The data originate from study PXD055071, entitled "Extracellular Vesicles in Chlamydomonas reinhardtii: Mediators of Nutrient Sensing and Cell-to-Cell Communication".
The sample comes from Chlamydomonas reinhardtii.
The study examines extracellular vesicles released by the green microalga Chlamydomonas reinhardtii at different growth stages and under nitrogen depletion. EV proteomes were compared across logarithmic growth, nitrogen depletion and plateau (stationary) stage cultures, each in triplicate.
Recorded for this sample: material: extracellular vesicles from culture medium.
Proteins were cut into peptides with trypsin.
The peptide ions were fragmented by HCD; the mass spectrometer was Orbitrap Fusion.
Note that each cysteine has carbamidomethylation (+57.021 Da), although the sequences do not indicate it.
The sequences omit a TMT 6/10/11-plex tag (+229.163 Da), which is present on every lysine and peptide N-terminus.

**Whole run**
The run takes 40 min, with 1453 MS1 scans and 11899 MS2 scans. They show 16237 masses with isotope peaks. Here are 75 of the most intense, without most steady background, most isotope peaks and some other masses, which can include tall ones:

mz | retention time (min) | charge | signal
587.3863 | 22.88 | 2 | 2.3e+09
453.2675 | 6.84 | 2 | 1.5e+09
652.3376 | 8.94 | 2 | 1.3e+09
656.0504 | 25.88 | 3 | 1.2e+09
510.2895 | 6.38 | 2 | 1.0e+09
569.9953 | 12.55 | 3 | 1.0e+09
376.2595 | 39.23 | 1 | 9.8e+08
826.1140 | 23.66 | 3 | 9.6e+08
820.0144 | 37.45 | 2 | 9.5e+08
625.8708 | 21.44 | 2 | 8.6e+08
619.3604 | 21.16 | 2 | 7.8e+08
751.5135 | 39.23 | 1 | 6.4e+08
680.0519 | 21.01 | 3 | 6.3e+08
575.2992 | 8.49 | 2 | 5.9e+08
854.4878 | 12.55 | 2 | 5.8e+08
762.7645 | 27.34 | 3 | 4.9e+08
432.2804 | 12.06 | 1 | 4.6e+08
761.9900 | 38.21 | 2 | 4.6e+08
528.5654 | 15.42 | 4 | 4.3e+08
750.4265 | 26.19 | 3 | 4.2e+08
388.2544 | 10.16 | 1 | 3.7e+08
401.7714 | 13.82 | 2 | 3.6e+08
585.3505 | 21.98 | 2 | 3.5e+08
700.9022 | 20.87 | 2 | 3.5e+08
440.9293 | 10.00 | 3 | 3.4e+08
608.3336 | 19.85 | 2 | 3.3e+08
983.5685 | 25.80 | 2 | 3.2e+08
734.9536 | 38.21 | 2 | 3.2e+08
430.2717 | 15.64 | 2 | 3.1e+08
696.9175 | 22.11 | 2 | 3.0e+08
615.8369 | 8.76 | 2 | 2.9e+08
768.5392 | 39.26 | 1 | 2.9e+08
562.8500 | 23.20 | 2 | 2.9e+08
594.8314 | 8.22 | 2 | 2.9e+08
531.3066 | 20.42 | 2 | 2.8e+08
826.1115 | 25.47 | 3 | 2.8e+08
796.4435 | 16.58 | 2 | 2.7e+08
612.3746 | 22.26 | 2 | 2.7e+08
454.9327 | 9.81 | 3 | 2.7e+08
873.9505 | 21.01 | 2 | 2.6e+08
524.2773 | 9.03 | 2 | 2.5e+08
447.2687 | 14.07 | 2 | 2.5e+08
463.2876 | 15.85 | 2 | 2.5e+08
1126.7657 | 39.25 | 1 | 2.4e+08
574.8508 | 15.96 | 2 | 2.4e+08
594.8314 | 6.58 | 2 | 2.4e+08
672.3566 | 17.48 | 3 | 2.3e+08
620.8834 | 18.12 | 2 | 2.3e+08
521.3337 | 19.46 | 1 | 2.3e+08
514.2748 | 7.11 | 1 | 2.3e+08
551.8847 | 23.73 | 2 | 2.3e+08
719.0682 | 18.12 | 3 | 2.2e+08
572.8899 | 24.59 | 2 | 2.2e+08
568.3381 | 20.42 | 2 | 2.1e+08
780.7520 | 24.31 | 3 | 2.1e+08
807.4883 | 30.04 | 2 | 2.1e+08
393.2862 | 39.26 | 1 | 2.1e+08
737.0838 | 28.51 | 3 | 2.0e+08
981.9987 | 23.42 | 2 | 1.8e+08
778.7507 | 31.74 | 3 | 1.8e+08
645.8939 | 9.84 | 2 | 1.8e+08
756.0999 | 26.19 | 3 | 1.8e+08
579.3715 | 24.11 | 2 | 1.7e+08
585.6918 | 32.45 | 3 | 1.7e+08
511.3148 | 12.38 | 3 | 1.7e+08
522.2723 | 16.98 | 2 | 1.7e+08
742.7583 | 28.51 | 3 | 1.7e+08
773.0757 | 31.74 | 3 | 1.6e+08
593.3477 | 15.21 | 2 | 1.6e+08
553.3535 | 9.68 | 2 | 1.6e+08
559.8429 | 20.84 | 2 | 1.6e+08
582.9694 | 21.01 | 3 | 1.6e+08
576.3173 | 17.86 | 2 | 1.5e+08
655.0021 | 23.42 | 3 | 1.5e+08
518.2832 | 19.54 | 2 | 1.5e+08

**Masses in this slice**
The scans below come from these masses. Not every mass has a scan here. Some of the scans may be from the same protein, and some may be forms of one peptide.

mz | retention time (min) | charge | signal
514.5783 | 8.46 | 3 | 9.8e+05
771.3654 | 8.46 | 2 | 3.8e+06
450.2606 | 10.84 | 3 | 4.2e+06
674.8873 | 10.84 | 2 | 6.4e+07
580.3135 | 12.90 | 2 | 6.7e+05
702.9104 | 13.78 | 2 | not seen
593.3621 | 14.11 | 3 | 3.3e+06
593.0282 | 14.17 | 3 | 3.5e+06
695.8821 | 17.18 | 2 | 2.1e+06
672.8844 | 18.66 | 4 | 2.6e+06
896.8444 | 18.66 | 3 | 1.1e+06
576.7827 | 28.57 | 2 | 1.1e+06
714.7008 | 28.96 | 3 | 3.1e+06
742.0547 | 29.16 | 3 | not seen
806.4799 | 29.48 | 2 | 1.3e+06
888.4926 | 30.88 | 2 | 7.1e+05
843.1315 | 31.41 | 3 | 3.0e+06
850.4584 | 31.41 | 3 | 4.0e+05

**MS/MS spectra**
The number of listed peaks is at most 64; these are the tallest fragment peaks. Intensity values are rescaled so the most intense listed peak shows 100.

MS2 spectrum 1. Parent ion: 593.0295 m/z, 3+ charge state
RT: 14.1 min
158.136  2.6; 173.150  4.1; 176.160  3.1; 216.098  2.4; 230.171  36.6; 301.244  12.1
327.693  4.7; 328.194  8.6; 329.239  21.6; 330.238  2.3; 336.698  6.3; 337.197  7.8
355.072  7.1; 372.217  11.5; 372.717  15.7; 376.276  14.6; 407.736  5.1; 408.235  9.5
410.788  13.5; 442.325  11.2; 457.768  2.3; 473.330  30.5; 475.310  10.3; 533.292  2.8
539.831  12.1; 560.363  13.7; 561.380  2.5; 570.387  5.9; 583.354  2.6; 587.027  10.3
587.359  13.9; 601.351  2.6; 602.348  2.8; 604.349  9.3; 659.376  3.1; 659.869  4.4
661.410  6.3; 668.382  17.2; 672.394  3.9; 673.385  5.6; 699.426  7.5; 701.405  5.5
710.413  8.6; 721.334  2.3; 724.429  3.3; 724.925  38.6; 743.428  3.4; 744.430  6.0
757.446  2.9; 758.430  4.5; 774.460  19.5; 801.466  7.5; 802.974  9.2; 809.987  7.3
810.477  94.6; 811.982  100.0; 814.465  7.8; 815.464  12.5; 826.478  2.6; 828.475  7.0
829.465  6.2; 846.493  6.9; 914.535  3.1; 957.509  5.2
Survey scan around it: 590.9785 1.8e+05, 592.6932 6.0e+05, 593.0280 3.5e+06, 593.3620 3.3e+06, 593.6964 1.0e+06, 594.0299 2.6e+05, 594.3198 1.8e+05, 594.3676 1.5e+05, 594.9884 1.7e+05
Annotation: 376.28 (y_1); 410.79 (y_3 2+); 475.31 (y_4 2+); 539.83 (y_5 2+); 604.35 (y_6 2+); 668.38 (y_7 2+); 724.93 (y_8 2+); 329.24 (b_1); 442.33 (b_2); 570.39 (b_3); 699.43 (b_4); 828.48 (b_5); 957.51 (b_6); 701.41 (b_8 2+); 659.38 (y_7-H2O 2+); 659.87 (y_7-NH3 2+); 301.24 (a_1); 587.03 (precursor-H2O 3+); 587.36 (precursor-NH3 3+); 230.17 (intact tag)
Best candidate: VIQEEESKK
P(correct): 0.99
Runners-up: none close
From: ATP-dependent Clp protease proteolytic subunit (clpP, P42380)

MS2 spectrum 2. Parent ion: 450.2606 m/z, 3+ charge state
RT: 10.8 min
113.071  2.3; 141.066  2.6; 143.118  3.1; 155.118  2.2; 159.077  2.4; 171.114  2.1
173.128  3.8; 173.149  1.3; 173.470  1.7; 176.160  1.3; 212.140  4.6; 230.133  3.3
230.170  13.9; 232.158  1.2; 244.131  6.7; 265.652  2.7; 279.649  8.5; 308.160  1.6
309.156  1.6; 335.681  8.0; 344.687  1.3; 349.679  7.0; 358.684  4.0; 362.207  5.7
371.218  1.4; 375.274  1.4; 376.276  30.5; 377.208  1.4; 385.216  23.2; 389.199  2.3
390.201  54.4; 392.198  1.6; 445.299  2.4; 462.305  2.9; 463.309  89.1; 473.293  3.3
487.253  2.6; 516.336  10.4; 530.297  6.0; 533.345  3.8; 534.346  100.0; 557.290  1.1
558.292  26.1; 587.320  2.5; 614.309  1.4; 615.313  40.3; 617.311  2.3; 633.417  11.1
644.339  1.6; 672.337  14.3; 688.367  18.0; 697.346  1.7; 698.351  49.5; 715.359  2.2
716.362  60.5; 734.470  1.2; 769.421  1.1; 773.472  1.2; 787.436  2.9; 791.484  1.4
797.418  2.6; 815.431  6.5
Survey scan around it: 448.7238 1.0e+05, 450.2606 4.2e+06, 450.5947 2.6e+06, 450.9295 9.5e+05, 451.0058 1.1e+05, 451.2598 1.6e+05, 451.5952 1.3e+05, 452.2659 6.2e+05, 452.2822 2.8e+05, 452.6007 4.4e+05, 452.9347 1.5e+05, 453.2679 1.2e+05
Annotation: 376.28 (y_1); 463.31 (y_2); 232.16 (y_2 2+); 534.35 (y_3); 633.42 (y_4); 734.47 (y_5); 791.48 (y_6); 390.20 (b_1); 487.25 (b_2); 558.29 (b_3); 615.31 (b_4); 716.36 (b_5); 815.43 (b_6); 445.30 (y_2-H2O); 516.34 (y_3-H2O); 773.47 (y_6-H2O); 698.35 (b_5-H2O); 797.42 (b_6-H2O); 362.21 (a_1); 530.30 (a_3); 587.32 (a_4); 688.37 (a_5); 787.44 (a_6); 141.07 (internal-GT-H2O); 143.12 (internal-VA-CO); 159.08 (internal-GT); 171.11 (internal-VA); 230.17 (intact tag)
Best candidate: CPAGTVASK
P(correct): 0.99
Runners-up: none close
From: Tyrosine-protein kinase ephrin type A/B receptor-like domain-containing protein (CHLRE_16g650600v5, A8J9H7)

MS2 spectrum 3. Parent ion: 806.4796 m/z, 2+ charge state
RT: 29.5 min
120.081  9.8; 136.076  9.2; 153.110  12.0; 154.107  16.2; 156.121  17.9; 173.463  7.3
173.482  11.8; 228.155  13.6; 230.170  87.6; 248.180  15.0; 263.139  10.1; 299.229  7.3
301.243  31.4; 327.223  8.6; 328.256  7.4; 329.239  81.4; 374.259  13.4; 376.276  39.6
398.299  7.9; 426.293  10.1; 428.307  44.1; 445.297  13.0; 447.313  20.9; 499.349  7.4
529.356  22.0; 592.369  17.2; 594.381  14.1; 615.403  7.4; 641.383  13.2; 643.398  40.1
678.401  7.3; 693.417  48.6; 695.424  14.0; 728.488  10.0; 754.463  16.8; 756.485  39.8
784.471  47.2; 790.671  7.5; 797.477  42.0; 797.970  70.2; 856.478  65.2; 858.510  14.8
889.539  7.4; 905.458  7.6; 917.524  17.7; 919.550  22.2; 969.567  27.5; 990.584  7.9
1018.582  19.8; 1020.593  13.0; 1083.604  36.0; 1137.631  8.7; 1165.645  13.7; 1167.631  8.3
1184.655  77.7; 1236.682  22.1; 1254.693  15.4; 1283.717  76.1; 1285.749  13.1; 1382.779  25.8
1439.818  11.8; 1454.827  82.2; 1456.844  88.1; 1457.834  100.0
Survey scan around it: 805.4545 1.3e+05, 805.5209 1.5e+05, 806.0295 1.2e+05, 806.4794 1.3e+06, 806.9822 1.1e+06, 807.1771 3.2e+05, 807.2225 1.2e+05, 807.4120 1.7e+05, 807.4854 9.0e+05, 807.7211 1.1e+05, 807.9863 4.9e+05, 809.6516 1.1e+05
Annotation: 376.28 (y_1); 447.31 (y_2); 594.38 (y_3); 969.57 (y_6); 1283.72 (y_9); 329.24 (b_1); 643.40 (b_4); 1018.58 (b_7); 1165.65 (b_8); 1236.68 (b_9); 301.24 (a_1); 615.40 (a_4); 990.58 (a_7); 797.48 (precursor-H2O 2+); 797.97 (precursor-NH3 2+); 120.08 (immonium F); 230.17 (intact tag)
Best candidate: VSVQDFIFAK
P(correct): 0.30
Runners-up: VVSQDFIFAK 0.25
These differ by one swap of neighbours.
From: DNA polymerase zeta catalytic subunit (CHLRE_09g387400v5, A0A2K3DDR6), if the peptide is right

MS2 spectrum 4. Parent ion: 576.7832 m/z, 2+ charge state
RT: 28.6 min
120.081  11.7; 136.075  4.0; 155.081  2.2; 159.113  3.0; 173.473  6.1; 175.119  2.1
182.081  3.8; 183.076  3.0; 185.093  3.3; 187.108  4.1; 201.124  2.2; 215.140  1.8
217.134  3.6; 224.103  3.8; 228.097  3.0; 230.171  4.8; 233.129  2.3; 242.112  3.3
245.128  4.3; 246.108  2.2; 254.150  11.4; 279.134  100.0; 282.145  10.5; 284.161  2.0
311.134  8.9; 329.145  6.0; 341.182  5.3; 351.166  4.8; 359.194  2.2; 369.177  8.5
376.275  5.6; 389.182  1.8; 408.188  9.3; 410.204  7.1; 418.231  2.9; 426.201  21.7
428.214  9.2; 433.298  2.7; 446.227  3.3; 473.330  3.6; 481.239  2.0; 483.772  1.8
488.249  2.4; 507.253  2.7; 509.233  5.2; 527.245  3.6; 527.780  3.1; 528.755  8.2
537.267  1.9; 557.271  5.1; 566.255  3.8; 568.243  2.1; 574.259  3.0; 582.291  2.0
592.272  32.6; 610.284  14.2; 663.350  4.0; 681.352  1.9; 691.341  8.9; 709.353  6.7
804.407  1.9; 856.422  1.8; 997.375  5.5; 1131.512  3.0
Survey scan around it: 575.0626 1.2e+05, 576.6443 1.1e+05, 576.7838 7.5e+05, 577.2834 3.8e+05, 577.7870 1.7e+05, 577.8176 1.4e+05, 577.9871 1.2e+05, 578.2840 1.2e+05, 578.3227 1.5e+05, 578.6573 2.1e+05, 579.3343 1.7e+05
Annotation: nothing assigned
Best candidate: no reliable match

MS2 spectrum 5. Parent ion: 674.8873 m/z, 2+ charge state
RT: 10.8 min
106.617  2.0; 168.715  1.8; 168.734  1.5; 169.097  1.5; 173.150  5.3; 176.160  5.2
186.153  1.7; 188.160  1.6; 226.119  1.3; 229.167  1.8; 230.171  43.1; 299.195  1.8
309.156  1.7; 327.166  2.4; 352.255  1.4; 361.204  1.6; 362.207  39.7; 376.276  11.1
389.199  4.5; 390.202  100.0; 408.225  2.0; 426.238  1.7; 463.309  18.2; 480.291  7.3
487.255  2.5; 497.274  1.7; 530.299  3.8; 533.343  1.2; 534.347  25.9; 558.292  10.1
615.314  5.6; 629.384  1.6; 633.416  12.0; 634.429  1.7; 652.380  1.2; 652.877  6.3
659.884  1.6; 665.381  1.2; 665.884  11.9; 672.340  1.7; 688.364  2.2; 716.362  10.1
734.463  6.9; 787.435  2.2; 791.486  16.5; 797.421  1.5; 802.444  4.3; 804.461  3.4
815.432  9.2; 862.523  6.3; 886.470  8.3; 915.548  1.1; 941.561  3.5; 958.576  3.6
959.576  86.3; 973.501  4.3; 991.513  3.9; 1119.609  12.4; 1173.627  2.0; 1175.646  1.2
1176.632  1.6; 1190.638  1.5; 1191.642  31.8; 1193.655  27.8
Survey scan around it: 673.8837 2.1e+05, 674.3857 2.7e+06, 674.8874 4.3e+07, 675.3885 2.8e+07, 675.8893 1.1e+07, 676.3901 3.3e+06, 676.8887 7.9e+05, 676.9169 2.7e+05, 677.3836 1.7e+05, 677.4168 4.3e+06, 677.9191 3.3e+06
Same neutral mass as scan 2, in a different charge state and at about the same time. The peaks in common include scan 2's b_5, b_6, y_1, y_2, y_3, y_4, y_5 and y_6.
Annotation: 376.28 (y_1); 463.31 (y_2); 534.35 (y_3); 633.42 (y_4); 734.46 (y_5); 791.49 (y_6); 862.52 (y_7); 959.58 (y_8); 480.29 (y_8 2+); 390.20 (b_1); 487.26 (b_2); 558.29 (b_3); 615.31 (b_4); 716.36 (b_5); 815.43 (b_6); 886.47 (b_7); 973.50 (b_8); 941.56 (y_8-H2O); 797.42 (b_6-H2O); 362.21 (a_1); 530.30 (a_3); 688.36 (a_5); 787.44 (a_6); 665.88 (precursor-H2O 2+); 169.10 (internal-PA); 226.12 (internal-PAG); 327.17 (internal-PAGT); 426.24 (internal-PAGTV); 497.27 (internal-PAGTVA); 230.17 (intact tag)
Best candidate: CPAGTVASK
P(correct): 0.99
Runners-up: none close
From: Tyrosine-protein kinase ephrin type A/B receptor-like domain-containing protein (CHLRE_16g650600v5, A8J9H7)

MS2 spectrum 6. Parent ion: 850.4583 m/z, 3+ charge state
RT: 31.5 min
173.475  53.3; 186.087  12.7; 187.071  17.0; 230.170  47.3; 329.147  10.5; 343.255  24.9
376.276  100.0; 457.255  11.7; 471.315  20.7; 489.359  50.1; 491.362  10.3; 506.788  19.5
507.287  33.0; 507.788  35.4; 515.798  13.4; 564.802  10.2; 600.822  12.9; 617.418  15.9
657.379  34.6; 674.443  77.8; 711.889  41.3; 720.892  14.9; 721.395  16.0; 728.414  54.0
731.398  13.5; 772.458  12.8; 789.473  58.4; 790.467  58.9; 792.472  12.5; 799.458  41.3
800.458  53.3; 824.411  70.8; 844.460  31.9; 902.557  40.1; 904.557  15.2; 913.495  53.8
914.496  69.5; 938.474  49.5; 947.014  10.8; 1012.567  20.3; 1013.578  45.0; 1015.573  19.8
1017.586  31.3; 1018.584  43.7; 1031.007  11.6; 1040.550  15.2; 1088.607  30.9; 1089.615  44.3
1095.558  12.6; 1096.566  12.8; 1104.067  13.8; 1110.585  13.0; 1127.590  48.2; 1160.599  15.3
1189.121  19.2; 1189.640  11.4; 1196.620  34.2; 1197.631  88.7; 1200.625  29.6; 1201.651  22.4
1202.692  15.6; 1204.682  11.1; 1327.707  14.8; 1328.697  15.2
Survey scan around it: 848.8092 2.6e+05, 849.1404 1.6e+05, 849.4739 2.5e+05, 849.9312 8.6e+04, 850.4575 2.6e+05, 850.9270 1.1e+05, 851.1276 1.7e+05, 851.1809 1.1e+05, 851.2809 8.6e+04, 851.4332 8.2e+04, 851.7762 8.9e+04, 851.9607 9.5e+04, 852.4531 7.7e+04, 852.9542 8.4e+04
Annotation: nothing assigned
Best candidate: not identified

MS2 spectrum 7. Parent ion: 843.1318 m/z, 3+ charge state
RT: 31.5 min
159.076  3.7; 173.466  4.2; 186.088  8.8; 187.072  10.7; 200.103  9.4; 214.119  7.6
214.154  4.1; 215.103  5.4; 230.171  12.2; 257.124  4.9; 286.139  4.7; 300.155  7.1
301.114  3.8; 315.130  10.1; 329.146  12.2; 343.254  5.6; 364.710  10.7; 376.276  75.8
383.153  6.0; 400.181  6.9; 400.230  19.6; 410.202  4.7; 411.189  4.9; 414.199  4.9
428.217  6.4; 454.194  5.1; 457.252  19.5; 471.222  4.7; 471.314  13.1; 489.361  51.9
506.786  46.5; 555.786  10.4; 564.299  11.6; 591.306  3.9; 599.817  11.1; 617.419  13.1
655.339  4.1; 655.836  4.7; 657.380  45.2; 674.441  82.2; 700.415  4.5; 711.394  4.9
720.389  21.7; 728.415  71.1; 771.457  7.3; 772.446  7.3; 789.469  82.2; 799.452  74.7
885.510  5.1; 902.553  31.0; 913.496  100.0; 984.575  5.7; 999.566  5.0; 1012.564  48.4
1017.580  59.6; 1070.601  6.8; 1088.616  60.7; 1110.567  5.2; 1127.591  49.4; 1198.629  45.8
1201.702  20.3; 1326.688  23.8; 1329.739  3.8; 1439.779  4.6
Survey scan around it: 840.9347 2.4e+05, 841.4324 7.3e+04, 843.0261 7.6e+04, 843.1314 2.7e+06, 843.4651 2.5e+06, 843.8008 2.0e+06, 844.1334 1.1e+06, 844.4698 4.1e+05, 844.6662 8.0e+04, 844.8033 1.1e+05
Annotation: 376.28 (y_1); 489.36 (y_2); 617.42 (y_3); 674.44 (y_4); 789.47 (y_5); 902.55 (y_6); 1017.58 (y_7); 1088.62 (y_8); 1201.70 (y_9); 343.25 (b_1); 471.31 (b_2); 657.38 (b_4); 728.42 (b_5); 799.45 (b_6); 913.50 (b_7); 1012.56 (b_8); 1127.59 (b_9); 1198.63 (b_10); 1326.69 (b_11); 1439.78 (b_12); 771.46 (y_5-H2O); 772.45 (y_5-NH3); 999.57 (y_7-H2O); 1070.60 (y_8-H2O); 711.39 (b_5-NH3); 1110.57 (b_9-NH3); 984.58 (a_8); 159.08 (internal-GE-CO); 186.09 (internal-QG); 187.07 (internal-GE); 200.10 (internal-AQ); 214.12 (internal-NV); 215.10 (internal-VD); 257.12 (internal-AAN); 286.14 (internal-VDA); 300.16 (internal-LAD); 301.11 (internal-DGQ); 315.13 (internal-QGE); 329.15 (internal-NVD); 400.18 (internal-ANVD); 414.20 (internal-VDAQ); 428.22 (internal-DAQL); 230.17 (intact tag)
Best candidate: LQGEAANVDAQLADLDGQIK
P(correct): 0.99
Runners-up: none close
From: TRAF3-interacting protein 1 (CHLRE_11g467739v5, A8JBY2)

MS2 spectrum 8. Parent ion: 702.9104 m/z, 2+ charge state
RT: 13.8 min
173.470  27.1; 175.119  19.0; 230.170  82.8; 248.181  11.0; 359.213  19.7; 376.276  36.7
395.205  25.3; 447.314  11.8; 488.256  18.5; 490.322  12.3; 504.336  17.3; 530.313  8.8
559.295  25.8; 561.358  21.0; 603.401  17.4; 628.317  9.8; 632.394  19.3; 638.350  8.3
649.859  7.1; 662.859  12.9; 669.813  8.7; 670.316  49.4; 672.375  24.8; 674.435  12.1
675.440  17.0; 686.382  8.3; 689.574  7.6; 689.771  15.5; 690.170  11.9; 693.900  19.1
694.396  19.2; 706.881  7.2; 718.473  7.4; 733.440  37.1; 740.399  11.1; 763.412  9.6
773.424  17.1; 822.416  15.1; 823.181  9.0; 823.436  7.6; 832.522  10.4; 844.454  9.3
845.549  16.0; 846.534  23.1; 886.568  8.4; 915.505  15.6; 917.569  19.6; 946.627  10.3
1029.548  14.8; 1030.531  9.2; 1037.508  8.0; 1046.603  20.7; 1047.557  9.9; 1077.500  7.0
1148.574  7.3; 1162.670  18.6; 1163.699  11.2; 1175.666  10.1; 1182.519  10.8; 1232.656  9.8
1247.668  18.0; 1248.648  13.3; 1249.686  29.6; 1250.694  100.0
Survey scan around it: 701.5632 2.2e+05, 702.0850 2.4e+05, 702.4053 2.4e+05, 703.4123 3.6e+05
Annotation: 376.28 (y_1); 490.32 (y_2); 561.36 (y_3); 632.39 (y_4); 733.44 (y_5); 846.53 (y_6); 917.57 (y_7); 1046.60 (y_8); 359.21 (b_1); 488.26 (b_2); 559.30 (b_3); 672.38 (b_4); 773.42 (b_5); 844.45 (b_6); 915.51 (b_7); 1029.55 (b_8); 693.90 (precursor-H2O 2+); 694.40 (precursor-NH3 2+); 230.17 (intact tag)
Best candidate: EEALTAANK
P(correct): 0.99
Runners-up: none close
From: Uncharacterized protein (CHLRE_14g611400v5, A8JAJ4)

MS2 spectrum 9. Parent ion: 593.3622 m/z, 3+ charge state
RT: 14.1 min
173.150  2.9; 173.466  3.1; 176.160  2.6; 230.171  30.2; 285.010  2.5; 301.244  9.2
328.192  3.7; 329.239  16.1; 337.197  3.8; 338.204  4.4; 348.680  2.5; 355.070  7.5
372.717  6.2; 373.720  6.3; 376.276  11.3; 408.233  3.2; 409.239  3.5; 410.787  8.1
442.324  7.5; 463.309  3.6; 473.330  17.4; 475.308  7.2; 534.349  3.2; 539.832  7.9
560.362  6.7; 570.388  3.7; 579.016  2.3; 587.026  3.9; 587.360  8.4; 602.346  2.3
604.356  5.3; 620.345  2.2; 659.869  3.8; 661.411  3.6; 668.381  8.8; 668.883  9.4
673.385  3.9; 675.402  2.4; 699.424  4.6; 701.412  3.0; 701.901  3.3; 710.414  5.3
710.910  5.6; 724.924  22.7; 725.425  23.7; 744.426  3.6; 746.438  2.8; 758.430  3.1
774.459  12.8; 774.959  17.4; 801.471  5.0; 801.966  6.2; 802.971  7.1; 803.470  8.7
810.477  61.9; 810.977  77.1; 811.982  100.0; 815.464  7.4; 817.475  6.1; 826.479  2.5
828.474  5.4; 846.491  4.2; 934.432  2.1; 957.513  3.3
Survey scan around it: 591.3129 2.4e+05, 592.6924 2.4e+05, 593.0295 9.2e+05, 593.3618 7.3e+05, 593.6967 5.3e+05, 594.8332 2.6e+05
Annotation: 376.28 (y_1); 410.79 (y_3 2+); 475.31 (y_4 2+); 539.83 (y_5 2+); 604.36 (y_6 2+); 668.38 (y_7 2+); 724.92 (y_8 2+); 329.24 (b_1); 442.32 (b_2); 570.39 (b_3); 699.42 (b_4); 828.47 (b_5); 957.51 (b_6); 701.41 (b_8 2+); 659.87 (y_7-NH3 2+); 301.24 (a_1); 587.03 (precursor-H2O 3+); 587.36 (precursor-NH3 3+); 230.17 (intact tag); 668.88 (y_7 2+ iso1); 725.43 (y_8 2+ iso1)
Best candidate: VIQEEESKK via the M+1 peak
P(correct): 0.98
Runners-up: none close
From: ATP-dependent Clp protease proteolytic subunit (clpP, P42380)

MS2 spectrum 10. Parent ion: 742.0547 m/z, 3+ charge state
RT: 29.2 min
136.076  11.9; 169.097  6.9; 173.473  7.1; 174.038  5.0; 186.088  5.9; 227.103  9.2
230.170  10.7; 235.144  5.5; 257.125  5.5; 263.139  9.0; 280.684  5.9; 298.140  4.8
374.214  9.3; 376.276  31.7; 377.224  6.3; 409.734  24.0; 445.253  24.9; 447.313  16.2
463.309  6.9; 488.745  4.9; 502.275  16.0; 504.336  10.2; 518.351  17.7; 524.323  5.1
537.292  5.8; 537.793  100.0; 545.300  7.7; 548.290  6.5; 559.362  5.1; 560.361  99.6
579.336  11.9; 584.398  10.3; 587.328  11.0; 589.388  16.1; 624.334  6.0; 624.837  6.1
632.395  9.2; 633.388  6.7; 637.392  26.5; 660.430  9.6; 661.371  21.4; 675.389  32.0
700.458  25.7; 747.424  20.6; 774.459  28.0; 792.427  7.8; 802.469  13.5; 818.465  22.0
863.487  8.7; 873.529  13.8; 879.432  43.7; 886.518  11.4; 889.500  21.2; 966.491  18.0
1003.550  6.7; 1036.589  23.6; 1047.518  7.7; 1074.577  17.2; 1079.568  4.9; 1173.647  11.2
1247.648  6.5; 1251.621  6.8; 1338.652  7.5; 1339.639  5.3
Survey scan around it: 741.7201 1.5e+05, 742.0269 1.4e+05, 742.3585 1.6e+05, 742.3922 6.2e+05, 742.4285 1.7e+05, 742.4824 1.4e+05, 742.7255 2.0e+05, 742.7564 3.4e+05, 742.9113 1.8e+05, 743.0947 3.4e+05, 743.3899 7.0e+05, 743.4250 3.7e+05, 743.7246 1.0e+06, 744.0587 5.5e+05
Annotation: 376.28 (y_1); 447.31 (y_2); 518.35 (y_3); 589.39 (y_4); 660.43 (y_5); 886.52 (y_7); 637.39 (b_3); 863.49 (b_5); 1251.62 (b_9); 1338.65 (b_10); 230.17 (intact tag)
Best candidate: FFLPEGSEDSPEAAAAK
P(correct): 0.99
Runners-up: none close
From: Vacuolar protein sorting-associated protein 51 homolog (CHLRE_09g404650v5, A0A2K3DCK6)

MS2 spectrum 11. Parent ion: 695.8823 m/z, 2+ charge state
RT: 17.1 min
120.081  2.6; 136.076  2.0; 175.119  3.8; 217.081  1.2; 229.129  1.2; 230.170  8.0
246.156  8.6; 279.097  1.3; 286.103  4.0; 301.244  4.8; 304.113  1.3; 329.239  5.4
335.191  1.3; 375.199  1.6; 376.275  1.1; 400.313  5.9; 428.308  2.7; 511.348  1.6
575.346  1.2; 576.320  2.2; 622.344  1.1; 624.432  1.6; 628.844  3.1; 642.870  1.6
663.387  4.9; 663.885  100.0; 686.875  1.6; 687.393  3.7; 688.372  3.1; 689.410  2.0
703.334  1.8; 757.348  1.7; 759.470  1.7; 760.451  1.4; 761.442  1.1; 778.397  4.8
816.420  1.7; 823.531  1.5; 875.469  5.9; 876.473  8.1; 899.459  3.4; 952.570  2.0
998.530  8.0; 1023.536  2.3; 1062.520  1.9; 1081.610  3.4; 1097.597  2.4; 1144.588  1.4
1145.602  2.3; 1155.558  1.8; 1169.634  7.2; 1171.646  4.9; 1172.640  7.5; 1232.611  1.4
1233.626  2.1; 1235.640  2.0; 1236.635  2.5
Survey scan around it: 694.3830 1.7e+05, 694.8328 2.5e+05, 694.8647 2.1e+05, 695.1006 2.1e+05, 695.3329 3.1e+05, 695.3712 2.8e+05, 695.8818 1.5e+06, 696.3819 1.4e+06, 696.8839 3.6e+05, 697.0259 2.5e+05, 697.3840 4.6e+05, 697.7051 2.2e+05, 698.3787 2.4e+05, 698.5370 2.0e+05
Annotation: 175.12 (y_1); 246.16 (y_2); 375.20 (y_3); 703.33 (y_6); 816.42 (y_7); 1062.52 (y_9); 329.24 (b_1); 428.31 (b_2); 575.35 (b_3); 759.47 (b_5); 1145.60 (b_8); 229.13 (y_2-NH3); 899.46 (y_8-CH4SO); 998.53 (y_9-CH4SO); 511.35 (b_3-CH4SO); 624.43 (b_4-CH4SO); 952.57 (b_7-CH4SO); 1081.61 (b_8-CH4SO); 301.24 (a_1); 400.31 (a_2); 663.89 (precursor-CH4SO 2+); 686.88 (precursor-H2O 2+); 230.17 (intact tag)
Best candidate: VVM(ox)LAQEEAR
P(correct): 0.99
Runners-up: none close
From: Clp R domain-containing protein (CHLRE_43g760497v5, A0A2K3CMT5)

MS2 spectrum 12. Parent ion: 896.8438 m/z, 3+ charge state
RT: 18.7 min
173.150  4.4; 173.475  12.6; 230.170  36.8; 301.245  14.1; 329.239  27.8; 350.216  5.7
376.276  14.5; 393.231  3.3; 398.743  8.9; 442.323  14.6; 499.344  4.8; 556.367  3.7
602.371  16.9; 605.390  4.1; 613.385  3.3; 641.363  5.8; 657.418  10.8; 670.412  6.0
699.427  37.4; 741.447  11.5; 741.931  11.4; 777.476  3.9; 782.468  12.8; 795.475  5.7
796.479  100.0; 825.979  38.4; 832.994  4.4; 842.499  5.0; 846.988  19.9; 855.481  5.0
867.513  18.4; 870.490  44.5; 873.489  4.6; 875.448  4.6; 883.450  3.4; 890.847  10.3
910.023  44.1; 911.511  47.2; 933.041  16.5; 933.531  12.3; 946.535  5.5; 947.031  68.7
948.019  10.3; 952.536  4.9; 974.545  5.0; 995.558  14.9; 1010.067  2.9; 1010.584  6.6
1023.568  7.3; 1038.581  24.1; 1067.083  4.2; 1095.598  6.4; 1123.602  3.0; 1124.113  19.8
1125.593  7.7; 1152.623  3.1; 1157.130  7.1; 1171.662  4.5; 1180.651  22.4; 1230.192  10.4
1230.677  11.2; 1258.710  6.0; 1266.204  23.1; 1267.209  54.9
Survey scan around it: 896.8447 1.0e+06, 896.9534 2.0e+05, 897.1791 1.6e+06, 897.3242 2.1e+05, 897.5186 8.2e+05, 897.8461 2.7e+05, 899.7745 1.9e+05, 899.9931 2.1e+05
Annotation: 376.28 (y_1); 602.37 (y_3); 699.43 (y_4); 350.22 (y_4 2+); 796.48 (y_5); 398.74 (y_5 2+); 867.51 (y_6); 1125.59 (y_8); 741.93 (y_9 2+); 825.98 (y_11 2+); 910.02 (y_13 2+); 974.55 (y_14 2+); 1010.07 (y_15 2+); 1067.08 (y_17 2+); 1095.60 (y_18 2+); 1124.11 (y_19 2+); 1180.65 (y_20 2+); 329.24 (b_1); 442.32 (b_2); 499.34 (b_3); 556.37 (b_4); 613.39 (b_5); 670.41 (b_6); 741.45 (b_7); 870.49 (b_8); 1038.58 (b_10); 782.47 (b_13 2+); 846.99 (b_14 2+); 911.51 (b_15 2+); 947.03 (b_16 2+); 995.56 (b_17 2+); 1157.13 (b_20 2+); 301.25 (a_1); 842.50 (a_8); 1010.58 (a_10); 890.85 (precursor-H2O 3+); 855.48 (internal-PAKEEA); 230.17 (intact tag)
Best candidate: VLGGGGAEPAPAKEEAPPPEK
P(correct): 0.99
Runners-up: none close
From: TRAF3-interacting protein 1 (CHLRE_11g467739v5, A8JBY2)

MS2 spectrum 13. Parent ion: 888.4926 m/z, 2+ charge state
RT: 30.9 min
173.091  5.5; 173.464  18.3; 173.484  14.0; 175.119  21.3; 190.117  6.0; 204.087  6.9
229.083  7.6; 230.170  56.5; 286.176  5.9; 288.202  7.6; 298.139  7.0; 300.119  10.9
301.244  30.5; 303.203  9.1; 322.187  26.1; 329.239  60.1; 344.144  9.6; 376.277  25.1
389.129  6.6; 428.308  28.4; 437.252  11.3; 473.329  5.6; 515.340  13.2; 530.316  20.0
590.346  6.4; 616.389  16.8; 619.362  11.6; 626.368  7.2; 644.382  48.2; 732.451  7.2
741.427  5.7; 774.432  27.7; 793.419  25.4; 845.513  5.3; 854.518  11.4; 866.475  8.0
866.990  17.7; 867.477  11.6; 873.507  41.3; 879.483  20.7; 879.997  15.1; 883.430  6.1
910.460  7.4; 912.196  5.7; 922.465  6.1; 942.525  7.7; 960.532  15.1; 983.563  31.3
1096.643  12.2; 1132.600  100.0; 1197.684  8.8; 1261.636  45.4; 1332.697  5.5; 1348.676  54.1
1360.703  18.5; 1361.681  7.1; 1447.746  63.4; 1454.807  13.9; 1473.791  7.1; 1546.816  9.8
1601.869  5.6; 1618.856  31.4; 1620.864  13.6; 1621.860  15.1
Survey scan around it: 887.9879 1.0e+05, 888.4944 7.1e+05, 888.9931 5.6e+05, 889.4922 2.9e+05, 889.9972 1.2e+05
Annotation: 175.12 (y_1); 322.19 (y_2); 793.42 (y_6); 922.47 (y_7); 1132.60 (y_9); 1261.64 (y_10); 1348.68 (y_11); 1447.75 (y_12); 329.24 (b_1); 428.31 (b_2); 515.34 (b_3); 644.38 (b_4); 854.52 (b_6); 983.56 (b_7); 1096.64 (b_8); 1197.68 (b_9); 1454.81 (b_11); 1601.87 (b_12); 626.37 (b_4-H2O); 301.24 (a_1); 616.39 (a_4); 879.48 (precursor-H2O 2+); 230.17 (intact tag)
Best candidate: VVSEPLELTQEFR
P(correct): 0.99
Runners-up: none close
From: NADH:ubiquinone oxidoreductase 30kDa subunit domain-containing protein (CHLRE_07g327400v5, A8IHL3)

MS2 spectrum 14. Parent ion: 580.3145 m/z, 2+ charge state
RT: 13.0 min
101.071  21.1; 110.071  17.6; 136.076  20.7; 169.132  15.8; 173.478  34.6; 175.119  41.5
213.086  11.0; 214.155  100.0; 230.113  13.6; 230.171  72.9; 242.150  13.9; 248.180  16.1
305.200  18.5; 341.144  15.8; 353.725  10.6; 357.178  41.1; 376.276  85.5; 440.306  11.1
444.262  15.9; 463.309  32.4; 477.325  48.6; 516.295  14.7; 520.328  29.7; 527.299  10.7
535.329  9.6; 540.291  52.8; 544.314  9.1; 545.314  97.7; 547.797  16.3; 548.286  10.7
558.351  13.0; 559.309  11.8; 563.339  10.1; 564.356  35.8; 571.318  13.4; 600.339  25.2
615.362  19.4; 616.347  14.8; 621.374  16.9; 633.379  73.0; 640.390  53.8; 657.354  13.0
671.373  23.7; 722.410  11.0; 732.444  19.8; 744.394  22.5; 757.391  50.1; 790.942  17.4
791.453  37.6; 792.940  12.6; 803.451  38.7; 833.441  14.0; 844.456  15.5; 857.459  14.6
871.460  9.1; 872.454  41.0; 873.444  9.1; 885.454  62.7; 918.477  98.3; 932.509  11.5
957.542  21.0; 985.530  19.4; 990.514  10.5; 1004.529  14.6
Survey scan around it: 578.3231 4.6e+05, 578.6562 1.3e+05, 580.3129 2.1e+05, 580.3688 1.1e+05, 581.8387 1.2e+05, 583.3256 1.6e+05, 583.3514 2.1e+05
Annotation: nothing assigned
Best candidate: no confident match

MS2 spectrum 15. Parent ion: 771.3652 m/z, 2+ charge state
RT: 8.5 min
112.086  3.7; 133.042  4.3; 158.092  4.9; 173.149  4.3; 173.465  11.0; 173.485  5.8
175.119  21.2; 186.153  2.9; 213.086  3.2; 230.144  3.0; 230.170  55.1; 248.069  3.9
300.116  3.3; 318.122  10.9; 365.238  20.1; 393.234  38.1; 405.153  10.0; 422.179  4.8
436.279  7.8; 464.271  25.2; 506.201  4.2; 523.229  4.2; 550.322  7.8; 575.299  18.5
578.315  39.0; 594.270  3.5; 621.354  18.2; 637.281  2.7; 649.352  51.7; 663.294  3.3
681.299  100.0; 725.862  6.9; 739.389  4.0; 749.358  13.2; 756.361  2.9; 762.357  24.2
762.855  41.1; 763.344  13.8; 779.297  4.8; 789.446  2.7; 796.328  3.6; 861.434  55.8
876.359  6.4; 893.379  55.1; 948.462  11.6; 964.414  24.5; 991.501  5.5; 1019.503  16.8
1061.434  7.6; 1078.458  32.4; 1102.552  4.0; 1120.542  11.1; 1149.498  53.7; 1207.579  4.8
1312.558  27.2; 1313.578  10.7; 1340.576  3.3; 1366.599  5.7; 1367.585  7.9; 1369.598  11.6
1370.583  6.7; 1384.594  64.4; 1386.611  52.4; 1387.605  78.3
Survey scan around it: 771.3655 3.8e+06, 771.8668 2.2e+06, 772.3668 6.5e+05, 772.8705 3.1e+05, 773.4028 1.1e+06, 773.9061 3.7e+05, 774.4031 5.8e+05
Annotation: 175.12 (y_1); 422.18 (y_3); 523.23 (y_4); 594.27 (y_5); 681.30 (y_6); 796.33 (y_7); 893.38 (y_8); 964.41 (y_9); 1078.46 (y_10); 1149.50 (y_11); 393.23 (b_1); 464.27 (b_2); 578.32 (b_3); 649.35 (b_4); 861.43 (b_6); 948.46 (b_7); 1019.50 (b_8); 1120.54 (b_9); 1207.58 (b_10); 158.09 (y_1-NH3); 318.12 (y_2-NH3); 405.15 (y_3-NH3); 506.20 (y_4-NH3); 663.29 (y_6-H2O); 779.30 (y_7-NH3); 876.36 (y_8-NH3); 1061.43 (y_10-NH3); 365.24 (a_1); 436.28 (a_2); 550.32 (a_3); 621.35 (a_4); 991.50 (a_8); 762.36 (precursor-H2O 2+); 762.86 (precursor-NH3 2+); 213.09 (internal-PD); 248.07 (internal-SC); 112.09 (immonium R-NH3); 133.04 (immonium C(cam)); 230.17 (intact tag)
Best candidate: YANAPDSATSCR
P(correct): 0.99
Runners-up: none close
From: Tyrosine-protein kinase ephrin type A/B receptor-like domain-containing protein (CHLRE_16g650600v5, A8J9H7)

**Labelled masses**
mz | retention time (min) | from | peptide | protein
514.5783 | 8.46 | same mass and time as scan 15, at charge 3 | YANAPDSATSCR | Tyrosine-protein kinase ephrin type A/B receptor-like domain-containing protein (A8J9H7)
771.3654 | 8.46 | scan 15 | YANAPDSATSCR | Tyrosine-protein kinase ephrin type A/B receptor-like domain-containing protein (A8J9H7)
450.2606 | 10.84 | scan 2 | CPAGTVASK | Tyrosine-protein kinase ephrin type A/B receptor-like domain-containing protein (A8J9H7)
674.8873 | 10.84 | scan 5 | CPAGTVASK | Tyrosine-protein kinase ephrin type A/B receptor-like domain-containing protein (A8J9H7)
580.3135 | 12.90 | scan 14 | unlabelled | -
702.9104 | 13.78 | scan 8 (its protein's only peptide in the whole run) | EEALTAANK | Uncharacterized protein (A8JAJ4) (rests on one peptide)
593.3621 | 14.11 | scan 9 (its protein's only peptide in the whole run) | VIQEEESKK via the M+1 peak | clpP (rests on one peptide)
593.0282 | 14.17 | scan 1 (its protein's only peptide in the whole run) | VIQEEESKK | clpP (rests on one peptide)
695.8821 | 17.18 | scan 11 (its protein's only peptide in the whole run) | VVM(ox)LAQEEAR | Clp R domain-containing protein (A0A2K3CMT5) (rests on one peptide)
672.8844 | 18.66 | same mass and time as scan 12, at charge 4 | VLGGGGAEPAPAKEEAPPPEK | TRAF3-interacting protein 1 (A8JBY2)
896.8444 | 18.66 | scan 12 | VLGGGGAEPAPAKEEAPPPEK | TRAF3-interacting protein 1 (A8JBY2)
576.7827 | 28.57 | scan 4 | unlabelled | -
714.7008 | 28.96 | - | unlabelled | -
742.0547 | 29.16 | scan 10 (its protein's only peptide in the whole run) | FFLPEGSEDSPEAAAAK | Vacuolar protein sorting-associated protein 51 homolog (A0A2K3DCK6) (rests on one peptide)
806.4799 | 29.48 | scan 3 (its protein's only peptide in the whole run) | VSVQDFIFAK (only a guess) | DNA polymerase zeta catalytic subunit (A0A2K3DDR6), if the peptide is right (rests on one peptide)
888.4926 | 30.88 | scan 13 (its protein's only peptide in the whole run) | VVSEPLELTQEFR | NADH:ubiquinone oxidoreductase 30kDa subunit domain-containing protein (A8IHL3) (rests on one peptide)
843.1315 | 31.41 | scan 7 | LQGEAANVDAQLADLDGQIK | TRAF3-interacting protein 1 (A8JBY2)
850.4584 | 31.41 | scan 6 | unlabelled | -

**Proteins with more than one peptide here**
- Scans 2, 5 and 15: 2 peptides of Tyrosine-protein kinase ephrin type A/B receptor-like domain-containing protein (CHLRE_16g650600v5, A8J9H7). These scans cover residues 1733-1741 and 1755-1766 of its 1987 residues.
- Scans 7 and 12: 2 peptides of TRAF3-interacting protein 1 (CHLRE_11g467739v5, A8JBY2). These scans cover residues 129-149 and 460-479 of its 510 residues.